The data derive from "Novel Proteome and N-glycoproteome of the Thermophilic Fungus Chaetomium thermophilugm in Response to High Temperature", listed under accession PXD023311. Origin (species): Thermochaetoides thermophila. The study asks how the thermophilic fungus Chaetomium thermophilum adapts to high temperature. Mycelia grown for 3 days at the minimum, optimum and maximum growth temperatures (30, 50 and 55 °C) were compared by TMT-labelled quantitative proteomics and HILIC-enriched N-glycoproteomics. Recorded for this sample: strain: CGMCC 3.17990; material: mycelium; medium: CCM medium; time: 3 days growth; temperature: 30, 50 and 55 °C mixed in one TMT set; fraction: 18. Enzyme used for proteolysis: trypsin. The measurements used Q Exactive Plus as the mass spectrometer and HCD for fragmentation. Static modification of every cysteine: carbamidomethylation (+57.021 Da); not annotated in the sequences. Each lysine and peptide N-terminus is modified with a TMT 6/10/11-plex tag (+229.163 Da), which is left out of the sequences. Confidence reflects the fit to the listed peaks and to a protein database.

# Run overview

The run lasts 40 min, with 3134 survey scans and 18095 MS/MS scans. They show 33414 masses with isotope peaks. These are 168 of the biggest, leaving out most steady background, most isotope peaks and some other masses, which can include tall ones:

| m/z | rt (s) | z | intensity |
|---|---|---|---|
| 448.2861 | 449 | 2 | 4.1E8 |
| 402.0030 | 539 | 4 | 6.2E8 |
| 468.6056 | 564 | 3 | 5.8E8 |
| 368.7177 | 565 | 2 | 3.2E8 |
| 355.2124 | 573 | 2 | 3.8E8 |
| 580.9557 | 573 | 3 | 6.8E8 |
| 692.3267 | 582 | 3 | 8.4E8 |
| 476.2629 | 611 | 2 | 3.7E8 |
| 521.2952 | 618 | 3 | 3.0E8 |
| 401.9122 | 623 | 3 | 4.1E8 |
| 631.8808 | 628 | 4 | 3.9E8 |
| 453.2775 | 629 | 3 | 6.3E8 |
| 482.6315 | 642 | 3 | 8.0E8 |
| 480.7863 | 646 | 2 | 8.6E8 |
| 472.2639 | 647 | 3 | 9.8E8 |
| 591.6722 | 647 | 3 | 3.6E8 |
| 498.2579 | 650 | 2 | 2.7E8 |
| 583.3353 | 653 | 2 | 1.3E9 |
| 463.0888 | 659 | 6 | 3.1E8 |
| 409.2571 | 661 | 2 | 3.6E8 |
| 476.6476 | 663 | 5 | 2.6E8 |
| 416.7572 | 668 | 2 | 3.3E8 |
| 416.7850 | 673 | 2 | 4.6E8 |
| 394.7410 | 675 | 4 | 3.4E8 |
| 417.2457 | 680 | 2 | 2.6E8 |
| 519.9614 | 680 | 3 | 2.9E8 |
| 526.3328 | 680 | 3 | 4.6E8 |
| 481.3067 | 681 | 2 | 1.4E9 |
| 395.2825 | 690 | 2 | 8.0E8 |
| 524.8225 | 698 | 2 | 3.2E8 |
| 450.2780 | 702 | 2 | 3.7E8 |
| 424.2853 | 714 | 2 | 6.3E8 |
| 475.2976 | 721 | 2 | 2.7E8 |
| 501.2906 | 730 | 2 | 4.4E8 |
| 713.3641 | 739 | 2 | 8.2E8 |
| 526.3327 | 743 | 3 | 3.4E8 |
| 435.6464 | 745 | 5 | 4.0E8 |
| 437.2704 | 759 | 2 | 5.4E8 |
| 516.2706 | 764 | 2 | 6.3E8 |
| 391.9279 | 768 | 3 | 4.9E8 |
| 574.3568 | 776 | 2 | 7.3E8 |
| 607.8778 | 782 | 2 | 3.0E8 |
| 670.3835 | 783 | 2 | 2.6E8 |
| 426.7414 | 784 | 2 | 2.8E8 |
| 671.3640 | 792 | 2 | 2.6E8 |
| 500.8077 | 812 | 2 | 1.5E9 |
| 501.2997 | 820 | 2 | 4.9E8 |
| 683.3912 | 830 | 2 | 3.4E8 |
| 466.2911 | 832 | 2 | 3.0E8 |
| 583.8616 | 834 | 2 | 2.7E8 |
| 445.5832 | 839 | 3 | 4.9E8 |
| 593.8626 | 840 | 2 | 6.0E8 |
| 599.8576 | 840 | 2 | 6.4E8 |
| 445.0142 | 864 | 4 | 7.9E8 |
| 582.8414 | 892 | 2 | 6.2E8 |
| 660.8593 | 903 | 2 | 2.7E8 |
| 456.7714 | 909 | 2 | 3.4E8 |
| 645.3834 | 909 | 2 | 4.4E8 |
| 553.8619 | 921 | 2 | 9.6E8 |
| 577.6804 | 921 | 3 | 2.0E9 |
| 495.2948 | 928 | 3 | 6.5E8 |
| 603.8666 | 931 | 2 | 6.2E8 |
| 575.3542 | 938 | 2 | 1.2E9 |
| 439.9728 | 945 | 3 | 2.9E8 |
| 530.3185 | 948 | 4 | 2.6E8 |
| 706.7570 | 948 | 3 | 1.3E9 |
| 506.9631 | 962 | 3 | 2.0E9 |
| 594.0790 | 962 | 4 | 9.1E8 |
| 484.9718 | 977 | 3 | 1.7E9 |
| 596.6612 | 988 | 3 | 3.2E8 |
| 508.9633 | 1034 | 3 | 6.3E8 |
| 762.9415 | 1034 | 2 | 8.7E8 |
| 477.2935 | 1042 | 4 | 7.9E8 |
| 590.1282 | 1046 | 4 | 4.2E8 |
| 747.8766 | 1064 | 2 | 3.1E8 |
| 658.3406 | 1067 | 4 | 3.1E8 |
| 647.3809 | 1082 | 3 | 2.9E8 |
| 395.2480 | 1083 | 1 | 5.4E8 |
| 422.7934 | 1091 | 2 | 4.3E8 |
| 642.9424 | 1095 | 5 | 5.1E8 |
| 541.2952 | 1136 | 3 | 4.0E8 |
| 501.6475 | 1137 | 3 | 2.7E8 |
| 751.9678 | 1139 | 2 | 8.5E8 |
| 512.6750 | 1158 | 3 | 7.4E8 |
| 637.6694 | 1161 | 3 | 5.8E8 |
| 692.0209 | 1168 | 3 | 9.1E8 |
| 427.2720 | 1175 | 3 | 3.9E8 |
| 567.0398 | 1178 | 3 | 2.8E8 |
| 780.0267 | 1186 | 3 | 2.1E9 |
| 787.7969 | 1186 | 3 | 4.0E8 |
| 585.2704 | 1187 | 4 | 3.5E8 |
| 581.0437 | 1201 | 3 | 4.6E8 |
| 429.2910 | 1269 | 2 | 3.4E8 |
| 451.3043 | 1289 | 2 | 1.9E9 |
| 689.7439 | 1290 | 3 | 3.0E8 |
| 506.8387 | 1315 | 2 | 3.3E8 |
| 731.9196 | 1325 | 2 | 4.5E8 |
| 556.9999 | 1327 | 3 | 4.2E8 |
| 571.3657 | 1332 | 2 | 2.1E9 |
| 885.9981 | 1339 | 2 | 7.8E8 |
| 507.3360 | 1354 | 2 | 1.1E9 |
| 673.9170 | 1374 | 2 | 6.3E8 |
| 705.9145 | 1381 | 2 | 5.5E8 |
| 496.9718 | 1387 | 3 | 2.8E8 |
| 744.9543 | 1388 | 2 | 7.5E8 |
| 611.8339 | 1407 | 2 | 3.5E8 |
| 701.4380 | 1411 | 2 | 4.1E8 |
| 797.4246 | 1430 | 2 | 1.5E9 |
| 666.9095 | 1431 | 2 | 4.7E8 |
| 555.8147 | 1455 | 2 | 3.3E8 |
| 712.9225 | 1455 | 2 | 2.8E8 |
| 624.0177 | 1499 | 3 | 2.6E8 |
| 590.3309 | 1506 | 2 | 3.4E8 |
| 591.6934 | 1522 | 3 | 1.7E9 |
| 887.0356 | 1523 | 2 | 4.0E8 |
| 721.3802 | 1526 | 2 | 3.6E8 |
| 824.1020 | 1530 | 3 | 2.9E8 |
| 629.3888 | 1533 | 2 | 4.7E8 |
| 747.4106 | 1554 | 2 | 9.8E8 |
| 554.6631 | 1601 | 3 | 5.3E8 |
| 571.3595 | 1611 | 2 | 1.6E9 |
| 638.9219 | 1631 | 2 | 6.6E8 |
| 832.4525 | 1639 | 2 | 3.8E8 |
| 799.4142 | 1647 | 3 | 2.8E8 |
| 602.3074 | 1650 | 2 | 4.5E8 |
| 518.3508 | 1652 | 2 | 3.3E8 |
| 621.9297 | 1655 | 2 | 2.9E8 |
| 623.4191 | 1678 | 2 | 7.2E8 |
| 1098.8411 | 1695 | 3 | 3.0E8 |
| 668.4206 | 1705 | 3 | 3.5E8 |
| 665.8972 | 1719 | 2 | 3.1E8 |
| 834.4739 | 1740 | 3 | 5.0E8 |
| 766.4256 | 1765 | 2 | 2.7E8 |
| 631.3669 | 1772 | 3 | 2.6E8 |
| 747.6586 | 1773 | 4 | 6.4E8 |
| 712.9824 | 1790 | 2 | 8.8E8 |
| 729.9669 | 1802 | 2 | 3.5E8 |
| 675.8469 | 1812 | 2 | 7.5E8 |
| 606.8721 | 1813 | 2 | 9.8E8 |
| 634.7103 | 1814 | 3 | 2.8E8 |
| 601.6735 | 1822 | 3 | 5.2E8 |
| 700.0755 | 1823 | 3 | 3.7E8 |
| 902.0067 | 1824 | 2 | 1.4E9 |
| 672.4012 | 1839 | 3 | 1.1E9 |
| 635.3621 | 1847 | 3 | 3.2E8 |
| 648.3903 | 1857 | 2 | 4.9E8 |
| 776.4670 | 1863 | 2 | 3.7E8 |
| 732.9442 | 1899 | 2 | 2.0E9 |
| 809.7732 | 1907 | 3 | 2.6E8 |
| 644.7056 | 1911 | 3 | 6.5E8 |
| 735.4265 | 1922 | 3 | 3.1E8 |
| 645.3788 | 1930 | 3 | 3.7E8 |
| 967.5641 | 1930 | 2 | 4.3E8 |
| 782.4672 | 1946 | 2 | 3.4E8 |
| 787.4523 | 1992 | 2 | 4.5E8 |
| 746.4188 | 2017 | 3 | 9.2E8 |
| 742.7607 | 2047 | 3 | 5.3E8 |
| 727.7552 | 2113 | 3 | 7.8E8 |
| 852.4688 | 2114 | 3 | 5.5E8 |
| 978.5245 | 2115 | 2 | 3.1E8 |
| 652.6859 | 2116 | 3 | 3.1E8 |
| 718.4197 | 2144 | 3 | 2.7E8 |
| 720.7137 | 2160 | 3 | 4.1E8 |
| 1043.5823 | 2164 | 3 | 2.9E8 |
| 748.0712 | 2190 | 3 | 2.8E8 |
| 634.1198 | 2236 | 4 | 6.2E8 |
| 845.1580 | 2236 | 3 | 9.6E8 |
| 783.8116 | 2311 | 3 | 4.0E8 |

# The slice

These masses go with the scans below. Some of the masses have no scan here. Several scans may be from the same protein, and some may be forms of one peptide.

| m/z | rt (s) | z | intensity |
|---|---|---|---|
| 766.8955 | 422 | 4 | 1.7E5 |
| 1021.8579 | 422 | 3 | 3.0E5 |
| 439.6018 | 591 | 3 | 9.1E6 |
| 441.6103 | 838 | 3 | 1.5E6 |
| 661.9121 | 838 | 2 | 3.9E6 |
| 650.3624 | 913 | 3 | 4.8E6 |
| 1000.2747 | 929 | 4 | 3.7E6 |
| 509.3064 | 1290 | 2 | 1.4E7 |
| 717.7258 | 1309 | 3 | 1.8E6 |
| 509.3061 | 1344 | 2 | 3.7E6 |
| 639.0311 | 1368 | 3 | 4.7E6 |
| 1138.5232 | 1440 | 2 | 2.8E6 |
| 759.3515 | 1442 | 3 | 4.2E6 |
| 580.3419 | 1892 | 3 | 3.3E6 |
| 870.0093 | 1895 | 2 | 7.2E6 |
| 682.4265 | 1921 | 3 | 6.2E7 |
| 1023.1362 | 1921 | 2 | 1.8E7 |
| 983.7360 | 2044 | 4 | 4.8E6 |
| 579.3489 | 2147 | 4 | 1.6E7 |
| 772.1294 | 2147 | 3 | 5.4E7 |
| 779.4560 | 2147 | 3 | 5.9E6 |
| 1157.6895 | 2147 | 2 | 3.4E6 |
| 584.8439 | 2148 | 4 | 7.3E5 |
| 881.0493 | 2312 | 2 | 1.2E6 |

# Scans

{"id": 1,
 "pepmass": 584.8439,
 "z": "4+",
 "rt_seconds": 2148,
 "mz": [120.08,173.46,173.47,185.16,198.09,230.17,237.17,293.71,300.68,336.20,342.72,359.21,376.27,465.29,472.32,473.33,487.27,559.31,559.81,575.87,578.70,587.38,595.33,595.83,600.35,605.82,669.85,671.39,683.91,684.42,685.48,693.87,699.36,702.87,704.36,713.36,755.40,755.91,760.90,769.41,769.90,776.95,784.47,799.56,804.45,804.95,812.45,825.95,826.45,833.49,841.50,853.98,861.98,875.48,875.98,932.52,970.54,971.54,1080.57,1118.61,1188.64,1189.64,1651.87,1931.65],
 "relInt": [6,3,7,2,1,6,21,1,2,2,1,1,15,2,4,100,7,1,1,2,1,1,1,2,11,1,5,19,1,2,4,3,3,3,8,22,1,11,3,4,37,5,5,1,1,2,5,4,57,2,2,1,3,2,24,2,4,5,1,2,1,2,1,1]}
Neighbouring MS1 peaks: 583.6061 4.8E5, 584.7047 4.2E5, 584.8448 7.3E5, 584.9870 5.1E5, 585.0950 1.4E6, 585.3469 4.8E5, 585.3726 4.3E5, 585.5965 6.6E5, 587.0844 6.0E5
Ions assigned: no ion series assigned
ID: no peptide assigned

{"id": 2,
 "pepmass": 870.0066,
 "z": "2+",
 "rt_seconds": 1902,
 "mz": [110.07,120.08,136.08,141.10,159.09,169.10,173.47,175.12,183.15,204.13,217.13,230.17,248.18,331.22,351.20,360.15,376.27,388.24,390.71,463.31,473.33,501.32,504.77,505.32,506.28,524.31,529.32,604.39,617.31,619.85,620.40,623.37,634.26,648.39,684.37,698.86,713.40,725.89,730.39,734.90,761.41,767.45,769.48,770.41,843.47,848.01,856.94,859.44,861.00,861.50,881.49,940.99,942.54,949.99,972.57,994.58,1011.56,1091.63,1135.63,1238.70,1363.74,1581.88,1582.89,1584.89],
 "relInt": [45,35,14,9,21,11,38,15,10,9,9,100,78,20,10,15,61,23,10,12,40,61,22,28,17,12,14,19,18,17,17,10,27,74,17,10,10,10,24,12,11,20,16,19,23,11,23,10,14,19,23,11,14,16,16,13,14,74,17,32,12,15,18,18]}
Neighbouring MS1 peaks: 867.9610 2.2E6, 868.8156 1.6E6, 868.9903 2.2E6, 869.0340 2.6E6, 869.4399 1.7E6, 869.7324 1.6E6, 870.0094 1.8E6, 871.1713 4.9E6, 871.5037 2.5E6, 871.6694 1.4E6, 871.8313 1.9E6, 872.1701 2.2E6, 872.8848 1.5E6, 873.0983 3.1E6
Ions assigned: y1+ +K = 376.27, y2+ +E = 505.32, y3+ +V = 604.39, y4+ +Y = 767.45, y5+ +N = 881.49, y6+ +L = 994.58, y7+ +P = 1091.63, y8+ +F = 1238.70, y8++ = 619.85, b1+ +T = 331.22, b2+ +G = 388.24, b3+ +I = 501.32, b4+ +F = 648.39, b7+ +PLN = 972.57, b8+ +Y = 1135.63, b10+ +VE = 1363.74, a3+ = 473.33, a4+ = 620.40, p-H2O++ = 861.00, p-NH3++ = 861.50, imm(F) = 120.08, imm(Y) = 136.08, tag ion = 230.17
ID: TGIFPLNYVEK (prob. 99%)

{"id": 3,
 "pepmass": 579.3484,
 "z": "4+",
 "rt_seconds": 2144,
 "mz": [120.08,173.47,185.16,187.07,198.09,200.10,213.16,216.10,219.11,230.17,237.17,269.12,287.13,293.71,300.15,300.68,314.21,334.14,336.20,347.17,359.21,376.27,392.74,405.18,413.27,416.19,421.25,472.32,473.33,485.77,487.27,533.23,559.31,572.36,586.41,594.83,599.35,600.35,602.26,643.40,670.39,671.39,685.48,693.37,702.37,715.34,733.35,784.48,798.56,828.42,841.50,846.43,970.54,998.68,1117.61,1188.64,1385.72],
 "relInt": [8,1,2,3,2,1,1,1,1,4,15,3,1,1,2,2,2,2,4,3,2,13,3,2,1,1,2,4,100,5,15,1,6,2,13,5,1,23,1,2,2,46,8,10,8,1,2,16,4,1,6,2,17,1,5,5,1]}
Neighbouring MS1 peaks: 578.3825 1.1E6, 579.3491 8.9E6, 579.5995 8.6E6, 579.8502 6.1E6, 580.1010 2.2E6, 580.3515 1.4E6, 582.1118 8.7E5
Ions assigned: y1+ +K = 376.27, y2+ +P = 473.33, y2++ = 237.17, y3+ +I = 586.41, y3++ = 293.71, y4+ +V = 685.48, y5+ +L = 798.56, y7+ +SL = 998.68, b1+ +E = 359.21, b2+ +Q = 487.27, b3+ +L = 600.35, b4+ +A = 671.39, b5+ +I = 784.48, b6+ +G = 841.50, b7+ +E = 970.54, b8+ +F = 1117.61, b9+ +A = 1188.64, b11-H2O+ = 1385.72, a3+ = 572.36, a4+ = 643.40, internal-LV-CO = 185.16, internal-GE = 187.07, internal-QS-H2O = 198.09, internal-AQ = 200.10, internal-LV = 213.16, internal-QS = 216.10, internal-FA = 219.11, internal-AQS-H2O = 269.12, internal-AQS = 287.13, internal-IGE = 300.15, internal-SLL = 314.21, internal-GEF = 334.14, internal-FAQ = 347.17, internal-GEFA = 405.18, internal-SLLV = 413.27, imm(F) = 120.08, tag ion = 230.17
ID: EQLAIGEFAQSLLVIPK (prob. 99%)

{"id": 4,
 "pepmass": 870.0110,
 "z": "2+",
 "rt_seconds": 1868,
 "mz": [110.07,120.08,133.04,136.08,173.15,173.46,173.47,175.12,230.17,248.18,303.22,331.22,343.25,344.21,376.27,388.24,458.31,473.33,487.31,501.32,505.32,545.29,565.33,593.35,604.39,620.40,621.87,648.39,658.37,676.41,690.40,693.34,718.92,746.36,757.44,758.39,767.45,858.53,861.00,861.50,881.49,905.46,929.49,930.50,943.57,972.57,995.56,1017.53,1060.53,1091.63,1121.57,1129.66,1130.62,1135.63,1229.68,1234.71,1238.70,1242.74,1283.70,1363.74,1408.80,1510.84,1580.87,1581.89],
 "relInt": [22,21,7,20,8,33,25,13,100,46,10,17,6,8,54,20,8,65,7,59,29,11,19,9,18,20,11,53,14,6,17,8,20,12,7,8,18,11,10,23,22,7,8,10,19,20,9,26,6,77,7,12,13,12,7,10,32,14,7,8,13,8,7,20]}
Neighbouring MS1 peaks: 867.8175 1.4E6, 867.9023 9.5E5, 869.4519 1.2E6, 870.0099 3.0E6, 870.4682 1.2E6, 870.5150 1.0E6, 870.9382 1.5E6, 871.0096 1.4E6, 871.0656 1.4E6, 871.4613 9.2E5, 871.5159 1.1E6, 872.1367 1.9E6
The same precursor as scan 2. The peaks in common include that scan's b10+, y1+, y2+, y3+, y4+, y5+, y7+ and y8+.
Ions assigned: y1+ +K = 376.27, y2+ +E = 505.32, y3+ +V = 604.39, y4+ +Y = 767.45, y5+ +N = 881.49, y7+ +PL = 1091.63, y8+ +F = 1238.70, y10+ +GI = 1408.80, b1+ +T = 331.22, b2+ +G = 388.24, b3+ +I = 501.32, b4+ +F = 648.39, b6+ +PL = 858.53, b7+ +N = 972.57, b8+ +Y = 1135.63, b9+ +V = 1234.71, b10+ +E = 1363.74, y2-H2O+ = 487.31, a1+ = 303.22, a3+ = 473.33, a4+ = 620.40, p-H2O++ = 861.00, p-NH3++ = 861.50, imm(F) = 120.08, imm(Y) = 136.08, tag ion = 230.17
ID: TGIFPLNYVEK (prob. 99%)

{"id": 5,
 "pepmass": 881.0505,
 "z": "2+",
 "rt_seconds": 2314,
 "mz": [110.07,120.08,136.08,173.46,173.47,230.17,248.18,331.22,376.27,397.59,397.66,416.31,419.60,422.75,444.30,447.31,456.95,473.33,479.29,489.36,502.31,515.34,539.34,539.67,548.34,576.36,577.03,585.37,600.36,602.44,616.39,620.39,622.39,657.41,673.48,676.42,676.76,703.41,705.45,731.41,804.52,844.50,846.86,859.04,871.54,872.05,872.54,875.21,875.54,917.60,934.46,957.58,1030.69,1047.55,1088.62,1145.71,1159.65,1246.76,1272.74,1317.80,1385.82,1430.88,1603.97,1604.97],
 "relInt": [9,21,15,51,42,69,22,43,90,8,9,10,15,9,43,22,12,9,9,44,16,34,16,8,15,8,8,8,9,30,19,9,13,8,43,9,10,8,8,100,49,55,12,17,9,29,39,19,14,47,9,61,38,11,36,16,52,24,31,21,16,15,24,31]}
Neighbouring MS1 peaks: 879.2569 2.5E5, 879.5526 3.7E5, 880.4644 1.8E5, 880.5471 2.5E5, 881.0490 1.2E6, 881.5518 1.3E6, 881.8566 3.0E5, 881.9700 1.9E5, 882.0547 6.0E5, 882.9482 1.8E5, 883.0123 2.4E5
Ions assigned: y1+ +K = 376.27, y2+ +L = 489.36, y3+ +L = 602.44, y4+ +A = 673.48, y5+ +M = 804.52, y6+ +L = 917.60, y7+ +I = 1030.69, y8+ +D = 1145.71, y9+ +T = 1246.76, y10+ +A = 1317.80, y11+ +L = 1430.88, b1+ +T = 331.22, b2+ +L = 444.30, b3+ +A = 515.34, b4+ +T = 616.39, b5+ +D = 731.41, b6+ +I = 844.50, b7+ +L = 957.58, b8+ +M = 1088.62, b9+ +A = 1159.65, b10+ +L = 1272.74, b11+ +L = 1385.82, a2+ = 416.31, a5+ = 703.41, p-H2O++ = 872.05, p-NH3++ = 872.54, tag ion = 230.17
ID: TLATDILMALLK (prob. 99%)

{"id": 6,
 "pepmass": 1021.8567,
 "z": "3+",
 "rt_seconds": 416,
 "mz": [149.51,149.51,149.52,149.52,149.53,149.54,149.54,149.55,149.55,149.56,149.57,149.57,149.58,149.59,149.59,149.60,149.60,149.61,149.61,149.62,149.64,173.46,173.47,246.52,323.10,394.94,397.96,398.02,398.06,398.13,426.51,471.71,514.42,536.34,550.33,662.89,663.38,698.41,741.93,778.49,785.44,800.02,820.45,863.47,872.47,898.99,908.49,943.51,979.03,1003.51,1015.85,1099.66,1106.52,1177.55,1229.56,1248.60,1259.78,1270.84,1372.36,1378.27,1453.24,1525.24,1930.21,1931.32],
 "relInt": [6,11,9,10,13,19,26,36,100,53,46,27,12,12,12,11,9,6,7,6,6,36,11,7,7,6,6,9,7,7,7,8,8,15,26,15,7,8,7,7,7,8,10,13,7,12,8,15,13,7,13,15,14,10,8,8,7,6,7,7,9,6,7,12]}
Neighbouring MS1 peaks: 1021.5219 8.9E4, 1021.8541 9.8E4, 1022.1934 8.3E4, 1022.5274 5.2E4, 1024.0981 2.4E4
Ions assigned: y11+ = 1106.52, y12+ +A = 1177.55, y13+ +A = 1248.60, b5+ = 1099.66, b5++ = 550.33, b7++ +PQ = 662.89, b8++ +A = 698.41, b9++ +S = 741.93, b10++ +S = 785.44, b12++ +SS = 872.47, b14++ +AA = 943.51, b15++ +A = 979.03, b11-NH3++ = 820.45, b12-H2O++ = 863.47, b13-H2O++ = 898.99, p-NH3+++ = 1015.85
ID: QKQQQPQASSSSAAAGSSSSAAQQQR with an M+1 precursor (prob. 90%)

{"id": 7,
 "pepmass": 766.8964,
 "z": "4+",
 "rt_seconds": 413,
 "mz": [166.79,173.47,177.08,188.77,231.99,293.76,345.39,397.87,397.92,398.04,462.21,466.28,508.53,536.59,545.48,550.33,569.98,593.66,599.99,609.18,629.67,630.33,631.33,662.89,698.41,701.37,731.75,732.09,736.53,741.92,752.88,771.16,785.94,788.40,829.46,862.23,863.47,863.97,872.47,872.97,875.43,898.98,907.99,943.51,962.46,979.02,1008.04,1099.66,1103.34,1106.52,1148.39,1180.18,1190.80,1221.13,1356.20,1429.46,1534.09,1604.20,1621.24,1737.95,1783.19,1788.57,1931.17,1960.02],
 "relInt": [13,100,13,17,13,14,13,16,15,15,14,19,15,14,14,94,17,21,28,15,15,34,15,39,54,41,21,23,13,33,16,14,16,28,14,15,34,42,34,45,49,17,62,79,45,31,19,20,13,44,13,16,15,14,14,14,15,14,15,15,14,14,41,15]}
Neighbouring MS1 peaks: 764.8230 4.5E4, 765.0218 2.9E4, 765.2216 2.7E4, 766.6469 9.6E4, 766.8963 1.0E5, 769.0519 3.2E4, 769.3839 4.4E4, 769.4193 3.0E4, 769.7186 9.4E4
Ions assigned: y5+ = 630.33, y6+ +A = 701.37, y7+ +S = 788.40, y8+ +S = 875.43, y9+ +S = 962.46, y11+ +GS = 1106.52, b5+ = 1099.66, b5++ = 550.33, b7++ +PQ = 662.89, b8++ +A = 698.41, b9++ +S = 741.92, b12++ +SSS = 872.47, b13++ +A = 907.99, b14++ +A = 943.51, b15++ +A = 979.02, b12-H2O++ = 863.47, b13-H2O++ = 898.98, b12-H2O++ isotope = 863.97, b12++ isotope = 872.97
ID: QKQQQPQASSSSAAAGSSSSAAQQQR with an M+2 precursor (prob. 99%)

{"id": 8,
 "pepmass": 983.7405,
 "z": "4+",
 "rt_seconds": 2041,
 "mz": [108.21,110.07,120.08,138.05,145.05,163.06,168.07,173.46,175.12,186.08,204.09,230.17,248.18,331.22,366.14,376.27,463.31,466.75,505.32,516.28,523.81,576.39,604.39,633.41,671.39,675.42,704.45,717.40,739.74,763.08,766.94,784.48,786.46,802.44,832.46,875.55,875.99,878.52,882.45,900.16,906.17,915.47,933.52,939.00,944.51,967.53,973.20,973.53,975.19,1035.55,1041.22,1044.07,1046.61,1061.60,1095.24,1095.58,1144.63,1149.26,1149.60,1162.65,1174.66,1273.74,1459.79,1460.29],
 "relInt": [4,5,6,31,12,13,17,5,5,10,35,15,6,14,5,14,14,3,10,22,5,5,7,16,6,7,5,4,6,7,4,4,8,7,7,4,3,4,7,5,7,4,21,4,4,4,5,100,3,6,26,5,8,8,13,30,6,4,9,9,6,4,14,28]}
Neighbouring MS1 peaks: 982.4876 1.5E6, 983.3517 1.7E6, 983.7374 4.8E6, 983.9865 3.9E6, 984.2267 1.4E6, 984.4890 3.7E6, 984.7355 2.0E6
Ions assigned: y1+ +R = 175.12, y2+ +R = 331.22, y7++ = 466.75, y8++ +V = 516.28, y15++ = 882.45, y16++ +I = 939.00, y18++ +PL = 1044.07, y7-NH3+ = 915.47, y18-NH3++ = 1035.55, HexNAc fragment oxonium = 138.05, HexNAc-2H2O oxonium = 168.07, HexNAc-H2O oxonium = 186.08, HexNAc oxonium = 204.09, HexHexNAc oxonium = 366.14, Y1+++ = 973.53, Y2+++ = 1041.22, Y3+++ = 1095.24, Y4+++ = 1149.26, Y1++ = 1459.79, imm(F) = 120.08, tag ion = 230.17, Y3+++ isotope = 1095.58, Y4+++ isotope = 1149.60, Y1++ isotope = 1460.29
ID: N[Glycan:HexNAc2Hex5]ATLPLIGLFAQTDVPFEIDRR (prob. 90%)

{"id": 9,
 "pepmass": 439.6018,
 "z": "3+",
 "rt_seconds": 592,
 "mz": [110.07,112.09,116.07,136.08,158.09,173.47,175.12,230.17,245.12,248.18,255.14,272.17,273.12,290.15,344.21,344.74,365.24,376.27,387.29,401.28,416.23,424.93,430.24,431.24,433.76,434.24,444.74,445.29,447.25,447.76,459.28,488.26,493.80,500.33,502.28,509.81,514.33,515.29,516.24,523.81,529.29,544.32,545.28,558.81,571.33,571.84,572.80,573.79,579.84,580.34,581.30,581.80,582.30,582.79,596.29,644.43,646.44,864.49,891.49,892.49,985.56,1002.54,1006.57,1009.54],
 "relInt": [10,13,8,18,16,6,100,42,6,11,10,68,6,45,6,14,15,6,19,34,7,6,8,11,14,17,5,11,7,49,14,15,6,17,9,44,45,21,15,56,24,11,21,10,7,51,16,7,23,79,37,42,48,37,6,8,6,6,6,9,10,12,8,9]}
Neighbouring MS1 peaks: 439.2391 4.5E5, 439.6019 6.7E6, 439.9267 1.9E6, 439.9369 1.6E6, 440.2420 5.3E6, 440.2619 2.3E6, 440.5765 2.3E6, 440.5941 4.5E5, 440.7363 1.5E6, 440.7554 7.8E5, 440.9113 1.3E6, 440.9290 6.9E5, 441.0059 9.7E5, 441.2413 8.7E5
Ions assigned: y1+ +R = 175.12, y2+ +D = 290.15, y4+ +PE = 516.24, y6++ +KL = 493.80, b2++ +TK = 344.74, b3++ +L = 401.28, b5++ +PE = 514.33, b6++ +D = 571.84, y1-NH3+ = 158.09, y2-NH3+ = 273.12, imm(R-NH3) = 112.09, tag ion = 230.17
ID: TKLPEDR (prob. 70%); anything else (prob. 30%)

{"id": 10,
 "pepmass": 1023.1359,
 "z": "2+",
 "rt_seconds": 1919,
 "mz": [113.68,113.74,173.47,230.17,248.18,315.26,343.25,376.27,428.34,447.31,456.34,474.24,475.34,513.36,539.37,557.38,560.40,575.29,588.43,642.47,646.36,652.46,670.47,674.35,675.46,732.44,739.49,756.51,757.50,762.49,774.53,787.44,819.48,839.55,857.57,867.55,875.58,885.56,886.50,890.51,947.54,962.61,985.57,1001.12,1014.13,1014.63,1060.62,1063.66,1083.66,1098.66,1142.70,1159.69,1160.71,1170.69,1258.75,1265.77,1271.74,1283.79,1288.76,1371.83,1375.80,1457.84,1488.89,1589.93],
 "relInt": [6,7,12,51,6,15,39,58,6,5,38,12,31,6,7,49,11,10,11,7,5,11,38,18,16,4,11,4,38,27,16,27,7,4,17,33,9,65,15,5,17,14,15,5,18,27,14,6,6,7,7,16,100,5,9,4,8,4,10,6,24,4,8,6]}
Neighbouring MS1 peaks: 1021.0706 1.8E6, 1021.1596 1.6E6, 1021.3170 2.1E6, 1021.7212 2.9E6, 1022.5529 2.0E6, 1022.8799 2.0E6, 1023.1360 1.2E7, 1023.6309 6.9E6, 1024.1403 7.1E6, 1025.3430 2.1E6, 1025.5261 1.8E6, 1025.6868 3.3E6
Ions assigned: y1+ +K = 376.27, y2+ +V = 475.34, y3+ +I = 588.43, y4+ +S = 675.46, y5+ +S = 762.49, y6+ +L = 875.58, y7+ +S = 962.61, y8+ +T = 1063.66, y9+ +P = 1160.71, y10+ +Q = 1288.76, y11+ +S = 1375.80, y12+ +L = 1488.89, y13+ +T = 1589.93, b1+ +L = 343.25, b2+ +L = 456.34, b3+ +T = 557.38, b4+ +L = 670.47, b5+ +S = 757.50, b6+ +Q = 885.56, b8+ +PT = 1083.66, b9+ +S = 1170.69, b12+ +LSS = 1457.84, y6-H2O+ = 857.57, y9-H2O+ = 1142.70, y10-NH3+ = 1271.74, b3-H2O+ = 539.37, b4-H2O+ = 652.46, b5-H2O+ = 739.49, b6-H2O+ = 867.55, b10-H2O+ = 1265.77, a1+ = 315.26, a2+ = 428.34, a4+ = 642.47, p-H2O++ = 1014.13, p-NH3++ = 1014.63, tag ion = 230.17
ID: LLTLSQPTSLSSIVK (prob. 99%)

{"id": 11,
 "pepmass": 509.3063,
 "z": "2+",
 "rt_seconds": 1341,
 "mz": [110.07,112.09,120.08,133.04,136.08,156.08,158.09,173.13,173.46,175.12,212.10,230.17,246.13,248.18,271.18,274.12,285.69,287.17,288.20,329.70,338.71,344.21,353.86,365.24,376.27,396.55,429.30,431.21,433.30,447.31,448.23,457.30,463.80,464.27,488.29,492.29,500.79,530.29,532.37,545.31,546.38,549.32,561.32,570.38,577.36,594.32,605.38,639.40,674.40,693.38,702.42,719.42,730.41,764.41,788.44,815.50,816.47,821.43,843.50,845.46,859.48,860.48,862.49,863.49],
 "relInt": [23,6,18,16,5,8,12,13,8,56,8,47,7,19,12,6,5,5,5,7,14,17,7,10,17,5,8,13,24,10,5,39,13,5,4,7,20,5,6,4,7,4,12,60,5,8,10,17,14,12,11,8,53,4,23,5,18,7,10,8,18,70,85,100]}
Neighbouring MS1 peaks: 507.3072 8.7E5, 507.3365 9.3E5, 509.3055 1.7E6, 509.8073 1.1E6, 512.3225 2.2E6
Ions assigned: y1+ +R = 175.12, y4+ +AMA = 448.23, y5+ +L = 561.32, y6+ +I = 674.40, b1+ +N = 344.21, b2+ +I = 457.30, b3+ +L = 570.38, b6+ +AMA = 843.50, y1-NH3+ = 158.09, y4-NH3+ = 431.21, a2+ = 429.30, a6+ = 815.50, p-NH3++ = 500.79, internal-AMA = 274.12, imm(R-NH3) = 112.09, tag ion = 230.17
ID: NILAMAR (prob. 80%); anything else (prob. 20%)

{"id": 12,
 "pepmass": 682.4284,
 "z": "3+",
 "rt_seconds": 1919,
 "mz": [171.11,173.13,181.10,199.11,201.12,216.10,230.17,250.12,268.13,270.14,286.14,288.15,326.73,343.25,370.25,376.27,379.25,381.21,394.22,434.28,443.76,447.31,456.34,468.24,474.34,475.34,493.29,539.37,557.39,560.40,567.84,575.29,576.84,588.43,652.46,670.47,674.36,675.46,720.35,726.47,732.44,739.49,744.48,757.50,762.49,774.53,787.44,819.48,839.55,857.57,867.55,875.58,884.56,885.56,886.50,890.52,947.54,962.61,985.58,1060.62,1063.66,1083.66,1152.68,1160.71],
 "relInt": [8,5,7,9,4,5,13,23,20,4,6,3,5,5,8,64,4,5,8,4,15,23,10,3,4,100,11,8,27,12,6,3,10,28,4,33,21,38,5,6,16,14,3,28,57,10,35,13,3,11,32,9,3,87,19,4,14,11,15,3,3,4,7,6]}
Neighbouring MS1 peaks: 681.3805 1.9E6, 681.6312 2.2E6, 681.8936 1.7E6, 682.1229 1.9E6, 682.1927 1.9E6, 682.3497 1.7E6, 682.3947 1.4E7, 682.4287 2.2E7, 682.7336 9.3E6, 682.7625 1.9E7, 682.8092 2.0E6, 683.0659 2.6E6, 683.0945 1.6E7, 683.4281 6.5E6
Same neutral mass as scan 10, in a different charge state and at about the same time. Recurring here: scan 10's y2+, y3+, y4+, y5+, y6+, y7+, y8+ and y9+.
Ions assigned: y1+ +K = 376.27, y2+ +V = 475.34, y3+ +I = 588.43, y4+ +S = 675.46, y5+ +S = 762.49, y6+ +L = 875.58, y7+ +S = 962.61, y8+ +T = 1063.66, y9+ +P = 1160.71, b1+ +L = 343.25, b2+ +L = 456.34, b3+ +T = 557.39, b4+ +L = 670.47, b5+ +S = 757.50, b6+ +Q = 885.56, b8+ +PT = 1083.66, y5-H2O+ = 744.48, y6-H2O+ = 857.57, b3-H2O+ = 539.37, b4-H2O+ = 652.46, b5-H2O+ = 739.49, b6-H2O+ = 867.55, b9-H2O+ = 1152.68, internal-PT-CO = 171.11, internal-LS-CO = 173.13, internal-PT-H2O = 181.10, internal-PT = 199.11, internal-LS = 201.12, internal-SQ = 216.10, internal-PTS-H2O = 268.13, internal-SLS-H2O = 270.14, internal-PTS = 286.14, internal-SLS = 288.15, tag ion = 230.17
ID: LLTLSQPTSLSSIVK (prob. 90%)

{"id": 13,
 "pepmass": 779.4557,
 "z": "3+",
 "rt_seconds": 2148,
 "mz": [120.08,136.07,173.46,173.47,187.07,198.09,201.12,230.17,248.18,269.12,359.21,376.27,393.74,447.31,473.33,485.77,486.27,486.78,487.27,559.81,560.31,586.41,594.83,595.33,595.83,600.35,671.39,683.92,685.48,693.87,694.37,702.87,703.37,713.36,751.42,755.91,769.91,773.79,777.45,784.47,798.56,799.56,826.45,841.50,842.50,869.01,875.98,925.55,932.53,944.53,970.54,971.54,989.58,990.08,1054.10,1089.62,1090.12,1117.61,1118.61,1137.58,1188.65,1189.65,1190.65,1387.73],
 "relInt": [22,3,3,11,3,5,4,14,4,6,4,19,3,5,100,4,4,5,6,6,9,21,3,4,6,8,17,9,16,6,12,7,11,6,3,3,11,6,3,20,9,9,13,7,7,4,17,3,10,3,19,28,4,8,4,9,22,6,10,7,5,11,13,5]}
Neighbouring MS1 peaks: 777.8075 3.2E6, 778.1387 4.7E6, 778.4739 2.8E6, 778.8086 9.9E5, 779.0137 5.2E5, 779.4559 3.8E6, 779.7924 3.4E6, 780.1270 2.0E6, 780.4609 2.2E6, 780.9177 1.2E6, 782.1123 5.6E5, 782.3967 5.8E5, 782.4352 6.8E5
Ions assigned: no ion series assigned
ID: no confident match

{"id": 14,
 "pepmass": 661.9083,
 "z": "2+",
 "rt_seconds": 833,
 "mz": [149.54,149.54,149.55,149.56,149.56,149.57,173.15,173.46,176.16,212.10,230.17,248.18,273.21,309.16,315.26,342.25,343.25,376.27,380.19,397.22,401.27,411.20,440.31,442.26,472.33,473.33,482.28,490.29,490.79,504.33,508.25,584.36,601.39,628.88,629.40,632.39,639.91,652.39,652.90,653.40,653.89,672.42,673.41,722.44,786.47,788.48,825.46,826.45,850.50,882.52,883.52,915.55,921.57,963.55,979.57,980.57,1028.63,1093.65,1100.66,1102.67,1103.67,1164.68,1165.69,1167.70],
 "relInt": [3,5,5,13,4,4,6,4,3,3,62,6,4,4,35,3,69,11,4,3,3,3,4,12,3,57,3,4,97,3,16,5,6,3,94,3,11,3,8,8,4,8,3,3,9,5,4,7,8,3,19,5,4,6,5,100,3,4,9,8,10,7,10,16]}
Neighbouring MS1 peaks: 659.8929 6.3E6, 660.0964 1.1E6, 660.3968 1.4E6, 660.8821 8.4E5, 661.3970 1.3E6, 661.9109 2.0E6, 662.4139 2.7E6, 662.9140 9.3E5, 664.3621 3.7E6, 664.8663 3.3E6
Ions assigned: y1+ +K = 376.27, y2+ +P = 473.33, y3+ +Q = 601.39, y4+ +A = 672.42, y5+ +N = 786.47, y6+ +P = 883.52, y6++ = 442.26, y7+ +P = 980.57, y7++ = 490.79, b1+ +L = 343.25, b2+ +P = 440.31, b5+ +PNA = 722.44, b6+ +Q = 850.50, y3-NH3+ = 584.36, y7-NH3+ = 963.55, y7-NH3++ = 482.28, a1+ = 315.26, p-H2O++ = 652.90, p-NH3++ = 653.40, internal-PN = 212.10, internal-PPN = 309.16, internal-PPNA = 380.19, internal-PNAQ = 411.20, internal-PPNAQ = 508.25, tag ion = 230.17
ID: LPPNAQPK (prob. 90%)

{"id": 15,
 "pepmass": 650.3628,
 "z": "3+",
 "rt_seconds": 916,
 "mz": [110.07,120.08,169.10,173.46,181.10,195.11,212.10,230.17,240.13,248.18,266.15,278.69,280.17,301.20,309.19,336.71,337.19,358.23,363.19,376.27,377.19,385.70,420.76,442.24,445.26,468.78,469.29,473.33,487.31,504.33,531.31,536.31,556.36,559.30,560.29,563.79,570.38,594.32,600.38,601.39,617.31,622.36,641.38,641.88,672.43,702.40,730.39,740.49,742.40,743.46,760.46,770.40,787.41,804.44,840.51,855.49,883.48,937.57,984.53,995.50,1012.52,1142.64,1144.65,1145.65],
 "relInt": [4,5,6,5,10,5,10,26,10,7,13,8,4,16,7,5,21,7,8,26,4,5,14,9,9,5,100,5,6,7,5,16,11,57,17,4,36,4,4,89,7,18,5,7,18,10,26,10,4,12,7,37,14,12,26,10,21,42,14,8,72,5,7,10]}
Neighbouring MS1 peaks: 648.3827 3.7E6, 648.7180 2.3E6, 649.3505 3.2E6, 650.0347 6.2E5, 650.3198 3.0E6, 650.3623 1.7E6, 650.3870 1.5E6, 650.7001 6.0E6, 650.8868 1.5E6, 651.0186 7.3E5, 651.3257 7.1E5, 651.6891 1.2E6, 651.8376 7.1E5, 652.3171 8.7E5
Ions assigned: y1+ +K = 376.27, y2+ +Q = 504.33, y3+ +P = 601.39, y3++ = 301.20, y4+ +A = 672.43, y4++ = 336.71, y5+ +A = 743.46, y6+ +P = 840.51, y6++ = 420.76, y7+ +P = 937.57, y7++ = 469.29, b1+ +Q = 358.23, b2+ +S = 445.26, b3+ +N = 559.30, b5+ +PN = 770.40, b6+ +L = 883.48, b7+ +E = 1012.52, y2-NH3+ = 487.31, b7-NH3+ = 995.50, a3+ = 531.31, a5+ = 742.40, a6+ = 855.49, a7+ = 984.53, internal-PA = 169.10, internal-PP = 195.11, internal-NP = 212.10, internal-PAA = 240.13, internal-PPA = 266.15, internal-PPAA = 337.19, tag ion = 230.17
ID: QSNPNLEPPAAPQK (prob. 99%)
Probably mixed in: NTDGLPPK, charge 2, m/z 650.39; its peaks: y2+ = 473.33, b3+ = 560.29, y3+ = 570.38, b4+ = 617.31, b5+ = 730.39, y5+ = 740.49

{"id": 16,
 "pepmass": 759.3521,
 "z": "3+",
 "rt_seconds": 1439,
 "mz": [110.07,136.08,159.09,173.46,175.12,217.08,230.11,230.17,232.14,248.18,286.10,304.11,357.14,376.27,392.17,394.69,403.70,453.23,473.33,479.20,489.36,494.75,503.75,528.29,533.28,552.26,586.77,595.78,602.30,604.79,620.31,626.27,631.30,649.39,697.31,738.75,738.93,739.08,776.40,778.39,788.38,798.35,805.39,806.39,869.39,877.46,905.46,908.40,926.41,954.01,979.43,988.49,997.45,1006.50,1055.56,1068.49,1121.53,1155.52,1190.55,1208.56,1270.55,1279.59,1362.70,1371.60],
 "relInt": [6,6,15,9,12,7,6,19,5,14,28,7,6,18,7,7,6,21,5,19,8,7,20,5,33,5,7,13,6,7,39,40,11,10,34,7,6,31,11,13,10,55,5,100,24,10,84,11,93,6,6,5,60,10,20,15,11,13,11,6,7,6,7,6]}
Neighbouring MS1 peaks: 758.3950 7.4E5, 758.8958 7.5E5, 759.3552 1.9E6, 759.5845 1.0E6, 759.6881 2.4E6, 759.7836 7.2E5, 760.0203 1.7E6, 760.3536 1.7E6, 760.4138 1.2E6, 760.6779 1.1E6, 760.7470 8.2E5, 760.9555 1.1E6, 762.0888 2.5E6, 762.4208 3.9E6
Ions assigned: y1+ +R = 175.12, y2+ +G = 232.14, y3+ +C = 392.17, y4+ +S = 479.20, y5+ +F = 626.27, y6+ +A = 697.31, y7+ +T = 798.35, y8+ +A = 869.39, y9+ +G = 926.41, y10+ +A = 997.45, y11+ +A = 1068.49, y12+ +S = 1155.52, y13+ +D = 1270.55, y14+ +T = 1371.60, b3+ +STN[Deamidated] = 533.28, b4+ +S = 620.31, b5+ +W = 806.39, b6+ +V = 905.46, b7+ +T = 1006.50, b8+ +D = 1121.53, b9+ +S = 1208.56, b10+ +A = 1279.59, y9-H2O+ = 908.40, y10-H2O+ = 979.43, b4-H2O+ = 602.30, b5-H2O+ = 788.38, b7-H2O+ = 988.49, b9-H2O+ = 1190.55, a5+ = 778.39, a6+ = 877.46, internal-TN[Deamidated] = 217.08, internal-SAA = 230.11, internal-TN[Deamidated]S-H2O = 286.10, internal-TN[Deamidated]S = 304.11, imm(W) = 159.09, tag ion = 230.17
ID: STN[Deamidated]SWVTDSAAGATAFSCGR (prob. 95%)

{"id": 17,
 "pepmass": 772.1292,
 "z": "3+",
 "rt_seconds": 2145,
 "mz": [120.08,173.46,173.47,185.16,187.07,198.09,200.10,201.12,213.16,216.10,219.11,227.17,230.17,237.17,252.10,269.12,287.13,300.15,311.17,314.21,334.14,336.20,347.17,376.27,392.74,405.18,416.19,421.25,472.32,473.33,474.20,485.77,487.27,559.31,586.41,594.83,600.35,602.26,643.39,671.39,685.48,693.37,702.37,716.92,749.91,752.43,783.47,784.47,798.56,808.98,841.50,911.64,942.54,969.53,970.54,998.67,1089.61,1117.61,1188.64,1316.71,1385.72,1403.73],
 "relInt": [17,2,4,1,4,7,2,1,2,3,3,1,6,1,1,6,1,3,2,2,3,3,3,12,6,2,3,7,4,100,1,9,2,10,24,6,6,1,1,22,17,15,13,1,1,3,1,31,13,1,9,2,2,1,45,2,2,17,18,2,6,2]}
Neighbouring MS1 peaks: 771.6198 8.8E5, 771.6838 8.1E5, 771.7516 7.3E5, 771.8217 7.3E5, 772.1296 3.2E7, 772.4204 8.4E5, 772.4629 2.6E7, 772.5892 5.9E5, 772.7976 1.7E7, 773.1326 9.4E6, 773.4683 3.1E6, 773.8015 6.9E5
The same neutral mass as scan 3, in a different charge state and at about the same time. Recurring here: that scan's b9+, y1+, y2+, y2++, y3+, y4+, y5+ and y7+.
Ions assigned: y1+ +K = 376.27, y2+ +P = 473.33, y2++ = 237.17, y3+ +I = 586.41, y4+ +V = 685.48, y5+ +L = 798.56, y6+ +L = 911.64, y7+ +S = 998.67, b2+ +EQ = 487.27, b3+ +L = 600.35, b4+ +A = 671.39, b5+ +I = 784.47, b6+ +G = 841.50, b7+ +E = 970.54, b8+ +F = 1117.61, b9+ +A = 1188.64, b10+ +Q = 1316.71, b11+ +S = 1403.73, b11-H2O+ = 1385.72, a4+ = 643.39, a7+ = 942.54, a8+ = 1089.61, internal-LV-CO = 185.16, internal-GE = 187.07, internal-QS-H2O = 198.09, internal-AQ = 200.10, internal-SL = 201.12, internal-LV = 213.16, internal-QS = 216.10, internal-FA = 219.11, internal-LL = 227.17, internal-AQS-H2O = 269.12, internal-AQS = 287.13, internal-IGE = 300.15, internal-SLL = 314.21, internal-GEF = 334.14, internal-FAQ = 347.17, internal-GEFA = 405.18, imm(F) = 120.08, tag ion = 230.17
ID: EQLAIGEFAQSLLVIPK (prob. 99%)

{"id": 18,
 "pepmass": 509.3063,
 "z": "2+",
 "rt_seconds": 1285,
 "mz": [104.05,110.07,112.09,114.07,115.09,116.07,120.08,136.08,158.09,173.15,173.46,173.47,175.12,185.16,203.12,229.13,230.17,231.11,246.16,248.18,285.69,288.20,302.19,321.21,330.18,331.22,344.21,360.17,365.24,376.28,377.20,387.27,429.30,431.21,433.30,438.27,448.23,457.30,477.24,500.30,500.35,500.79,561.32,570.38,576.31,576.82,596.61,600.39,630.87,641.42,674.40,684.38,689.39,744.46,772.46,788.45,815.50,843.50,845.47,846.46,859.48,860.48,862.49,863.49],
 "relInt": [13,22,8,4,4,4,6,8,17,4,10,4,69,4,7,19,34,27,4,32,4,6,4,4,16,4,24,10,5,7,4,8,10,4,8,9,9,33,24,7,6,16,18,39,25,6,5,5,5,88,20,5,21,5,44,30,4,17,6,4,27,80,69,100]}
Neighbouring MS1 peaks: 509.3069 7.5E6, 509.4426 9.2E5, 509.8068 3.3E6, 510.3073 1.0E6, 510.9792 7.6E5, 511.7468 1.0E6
Ions assigned: y1+ +R = 175.12, y2+ +A = 246.16, y3+ +M = 377.20, y4+ +A = 448.23, y5+ +L = 561.32, y6+ +I = 674.40, b1+ +N = 344.21, b2+ +I = 457.30, b3+ +L = 570.38, b4+ +A = 641.42, b5+ +M = 772.46, b6+ +A = 843.50, y1-NH3+ = 158.09, y2-NH3+ = 229.13, y3-NH3+ = 360.17, y4-NH3+ = 431.21, a2+ = 429.30, a5+ = 744.46, a6+ = 815.50, p-H2O++ = 500.30, p-NH3++ = 500.79, imm(M) = 104.05, imm(R-NH3) = 112.09, tag ion = 230.17
ID: NILAMAR (prob. 99%)

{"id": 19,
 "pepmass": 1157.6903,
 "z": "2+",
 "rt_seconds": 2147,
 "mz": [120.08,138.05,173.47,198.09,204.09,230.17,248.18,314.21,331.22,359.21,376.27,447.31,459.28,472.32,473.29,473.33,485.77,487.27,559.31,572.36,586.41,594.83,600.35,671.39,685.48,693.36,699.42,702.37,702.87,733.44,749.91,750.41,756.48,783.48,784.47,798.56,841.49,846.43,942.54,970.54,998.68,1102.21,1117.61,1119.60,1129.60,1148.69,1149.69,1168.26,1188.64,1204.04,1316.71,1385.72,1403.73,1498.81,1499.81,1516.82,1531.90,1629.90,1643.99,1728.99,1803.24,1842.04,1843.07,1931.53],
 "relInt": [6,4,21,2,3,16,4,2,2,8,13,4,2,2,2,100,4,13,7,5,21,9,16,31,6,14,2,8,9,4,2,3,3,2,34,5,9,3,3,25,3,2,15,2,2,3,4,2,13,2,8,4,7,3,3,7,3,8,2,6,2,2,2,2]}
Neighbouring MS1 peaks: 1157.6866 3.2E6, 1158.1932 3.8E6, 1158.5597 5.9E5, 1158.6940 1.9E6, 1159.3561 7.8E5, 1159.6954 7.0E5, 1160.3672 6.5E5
The same neutral mass as scan 17, at another charge and at about the same time. Recurring here: that scan's b10+, b11+, y1+, y2+, y3+, y4+, y5+ and y7+.
Ions assigned: y1+ +K = 376.27, y2+ +P = 473.33, y3+ +I = 586.41, y4+ +V = 685.48, y5+ +L = 798.56, y7+ +SL = 998.68, y13+ = 1643.99, b1+ +E = 359.21, b2+ +Q = 487.27, b3+ +L = 600.35, b4+ +A = 671.39, b5+ +I = 784.47, b6+ +G = 841.49, b7+ +E = 970.54, b8+ +F = 1117.61, b9+ +A = 1188.64, b10+ +Q = 1316.71, b11+ +S = 1403.73, b12+ +L = 1516.82, b13+ +L = 1629.90, b15+ +VI = 1842.04, b11-H2O+ = 1385.72, b12-H2O+ = 1498.81, a1+ = 331.22, a2+ = 459.28, a3+ = 572.36, a5+ = 756.48, a7+ = 942.54, p-H2O++ = 1148.69, internal-SLL = 314.21, imm(F) = 120.08, tag ion = 230.17, b12-H2O+ isotope = 1499.81
ID: EQLAIGEFAQSLLVIPK (prob. 99%)

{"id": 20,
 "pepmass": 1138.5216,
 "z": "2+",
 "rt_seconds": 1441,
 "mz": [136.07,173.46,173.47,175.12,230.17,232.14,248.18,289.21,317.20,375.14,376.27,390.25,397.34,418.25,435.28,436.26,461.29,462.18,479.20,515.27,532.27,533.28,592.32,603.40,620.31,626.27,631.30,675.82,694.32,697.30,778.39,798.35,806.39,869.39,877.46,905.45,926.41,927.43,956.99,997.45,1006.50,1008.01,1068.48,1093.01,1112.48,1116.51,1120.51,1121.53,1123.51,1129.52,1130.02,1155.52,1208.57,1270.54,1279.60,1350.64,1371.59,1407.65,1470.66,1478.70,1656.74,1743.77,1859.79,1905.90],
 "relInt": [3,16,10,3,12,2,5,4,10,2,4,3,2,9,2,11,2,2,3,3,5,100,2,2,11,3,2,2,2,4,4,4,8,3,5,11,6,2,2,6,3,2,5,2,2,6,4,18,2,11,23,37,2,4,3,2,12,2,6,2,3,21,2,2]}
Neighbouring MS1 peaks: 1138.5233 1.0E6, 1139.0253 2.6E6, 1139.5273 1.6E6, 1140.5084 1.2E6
Same neutral mass as scan 16, in a different charge state and at about the same time. Shared peaks include scan 16's y7+, y8+, y9+, y10+, y11+, y12+, y13+ and y14+.
Ions assigned: y1+ +R = 175.12, y2+ +G = 232.14, y4+ +SC = 479.20, y5+ +F = 626.27, y6+ +A = 697.30, y7+ +T = 798.35, y8+ +A = 869.39, y9+ +G = 926.41, y10+ +A = 997.45, y11+ +A = 1068.48, y12+ +S = 1155.52, y13+ +D = 1270.54, y14+ +T = 1371.59, y15+ +V = 1470.66, y16+ +W = 1656.74, y17+ +S = 1743.77, b1+ +S = 317.20, b2+ +T = 418.25, b3+ +N[Deamidated] = 533.28, b4+ +S = 620.31, b5+ +W = 806.39, b6+ +V = 905.45, b7+ +T = 1006.50, b8+ +D = 1121.53, b10+ +SA = 1279.60, b11+ +A = 1350.64, b12+ +G = 1407.65, b13+ +A = 1478.70, y3-NH3+ = 375.14, y4-NH3+ = 462.18, b3-H2O+ = 515.27, a1+ = 289.21, a2+ = 390.25, a5+ = 778.39, a6+ = 877.46, p-H2O++ = 1129.52, p-NH3++ = 1130.02, tag ion = 230.17
ID: STN[Deamidated]SWVTDSAAGATAFSCGR (prob. 99%)

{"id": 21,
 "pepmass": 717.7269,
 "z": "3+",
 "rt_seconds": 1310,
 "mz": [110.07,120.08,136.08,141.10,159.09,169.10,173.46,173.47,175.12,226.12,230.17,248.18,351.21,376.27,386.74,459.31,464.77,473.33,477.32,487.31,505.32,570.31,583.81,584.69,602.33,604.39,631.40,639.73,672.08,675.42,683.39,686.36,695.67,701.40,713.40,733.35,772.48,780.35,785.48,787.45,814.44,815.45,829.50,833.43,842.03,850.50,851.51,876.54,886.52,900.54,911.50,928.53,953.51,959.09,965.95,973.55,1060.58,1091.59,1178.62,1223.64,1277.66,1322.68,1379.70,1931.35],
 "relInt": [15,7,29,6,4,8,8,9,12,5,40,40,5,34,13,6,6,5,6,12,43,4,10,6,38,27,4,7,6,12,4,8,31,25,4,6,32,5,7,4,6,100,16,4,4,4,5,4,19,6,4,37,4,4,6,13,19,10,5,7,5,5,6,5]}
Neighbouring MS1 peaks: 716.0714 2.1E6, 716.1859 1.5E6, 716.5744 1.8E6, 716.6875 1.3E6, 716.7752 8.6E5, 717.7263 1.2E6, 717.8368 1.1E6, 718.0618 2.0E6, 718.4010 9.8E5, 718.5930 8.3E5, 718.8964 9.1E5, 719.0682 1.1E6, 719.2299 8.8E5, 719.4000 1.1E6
Ions assigned: y1+ +K = 376.27, y2+ +E = 505.32, y3+ +V = 604.39, y4+ +A = 675.42, y5+ +P = 772.48, y5++ = 386.74, y6+ +G = 829.50, y7+ +G = 886.52, y8+ +S = 973.55, y9+ +S = 1060.58, y10+ +Y = 1223.64, b3+ +SAV = 487.31, b4+ +D = 602.33, b5+ +V = 701.40, b6+ +N = 815.45, b7+ +I = 928.53, b8+ +Y = 1091.59, b9+ +S = 1178.62, b11+ +SG = 1322.68, b12+ +G = 1379.70, b5-H2O+ = 683.39, b7-NH3+ = 911.50, a3+ = 459.31, a6+ = 787.45, a7+ = 900.54, internal-PA-CO = 141.10, internal-PA = 169.10, internal-GPA = 226.12, imm(Y) = 136.08, tag ion = 230.17
ID: SAVDVNIYSSGGPAVEK (prob. 99%)

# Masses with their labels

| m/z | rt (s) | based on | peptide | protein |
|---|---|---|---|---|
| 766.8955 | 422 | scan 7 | QKQQQPQASSSSAAAGSSSSAAQQQR with an M+2 precursor | Class E vacuolar protein-sorting machinery protein HSE1 (G0SAH4) |
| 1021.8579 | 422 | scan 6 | QKQQQPQASSSSAAAGSSSSAAQQQR with an M+1 precursor | Class E vacuolar protein-sorting machinery protein HSE1 (G0SAH4) |
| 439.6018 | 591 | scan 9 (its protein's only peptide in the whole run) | TKLPEDR (uncertain) | GDP-Man:Man(3)GlcNAc(2)-PP-Dol alpha-1,2-mannosyltransferase (G0S238), if the peptide is right (rests on one peptide) |
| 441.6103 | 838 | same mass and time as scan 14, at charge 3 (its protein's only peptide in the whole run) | LPPNAQPK | GPI-anchored wall transfer protein (G0SHU0) (rests on one peptide) |
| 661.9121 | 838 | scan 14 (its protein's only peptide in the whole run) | LPPNAQPK | GPI-anchored wall transfer protein (G0SHU0) (rests on one peptide) |
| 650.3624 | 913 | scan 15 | QSNPNLEPPAAPQK | Class E vacuolar protein-sorting machinery protein HSE1 (G0SAH4) |
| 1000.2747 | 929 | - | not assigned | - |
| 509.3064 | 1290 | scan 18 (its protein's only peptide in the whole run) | NILAMAR | t-SNARE coiled-coil homology domain-containing protein (G0SF67) (rests on one peptide) |
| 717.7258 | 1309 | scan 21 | SAVDVNIYSSGGPAVEK | Alkaline phosphatase (G0S6W0) |
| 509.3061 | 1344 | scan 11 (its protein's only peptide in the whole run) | NILAMAR (uncertain) | t-SNARE coiled-coil homology domain-containing protein (G0SF67), if the peptide is right (rests on one peptide) |
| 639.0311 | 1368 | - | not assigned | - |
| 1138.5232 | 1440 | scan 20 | STN[Deamidated]SWVTDSAAGATAFSCGR | Alkaline phosphatase (G0S6W0) |
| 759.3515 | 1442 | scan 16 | STN[Deamidated]SWVTDSAAGATAFSCGR | Alkaline phosphatase (G0S6W0) |
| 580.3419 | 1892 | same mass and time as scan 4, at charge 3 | TGIFPLNYVEK | Class E vacuolar protein-sorting machinery protein HSE1 (G0SAH4) |
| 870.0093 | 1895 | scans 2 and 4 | TGIFPLNYVEK | Class E vacuolar protein-sorting machinery protein HSE1 (G0SAH4) |
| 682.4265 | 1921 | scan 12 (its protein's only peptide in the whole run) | LLTLSQPTSLSSIVK | Putative NGG1 interacting factor (G0S2E4) (rests on one peptide) |
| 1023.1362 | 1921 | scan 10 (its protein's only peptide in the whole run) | LLTLSQPTSLSSIVK | Putative NGG1 interacting factor (G0S2E4) (rests on one peptide) |
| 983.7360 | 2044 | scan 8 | N[Glycan:HexNAc2Hex5]ATLPLIGLFAQTDVPFEIDRR | Alkaline phosphatase (G0S6W0) |
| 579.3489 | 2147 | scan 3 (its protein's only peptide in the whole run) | EQLAIGEFAQSLLVIPK | T-complex protein 1 subunit alpha (G0S7A2) (rests on one peptide) |
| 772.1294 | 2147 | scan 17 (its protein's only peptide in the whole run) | EQLAIGEFAQSLLVIPK | T-complex protein 1 subunit alpha (G0S7A2) (rests on one peptide) |
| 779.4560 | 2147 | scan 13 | not assigned | - |
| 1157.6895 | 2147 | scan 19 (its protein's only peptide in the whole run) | EQLAIGEFAQSLLVIPK | T-complex protein 1 subunit alpha (G0S7A2) (rests on one peptide) |
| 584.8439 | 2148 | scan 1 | not assigned | - |
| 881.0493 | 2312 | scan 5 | TLATDILMALLK | RNA helicase (G0RY84) |

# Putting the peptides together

- Scans 2, 4, 6, 7 and 15: 3 peptides of Class E vacuolar protein-sorting machinery protein HSE1 (CTHT_0042300, G0SAH4, Chaetomium thermophilum). These scans cover residues 140-153, 184-209 and 272-282 of its 696 residues.
- Scans 8, 16, 20 and 21: 3 peptides of Alkaline phosphatase (CTHT_0027060, G0S6W0, Chaetomium thermophilum). These scans cover residues 733-752, 842-863 and 1056-1072 of its 1143 residues.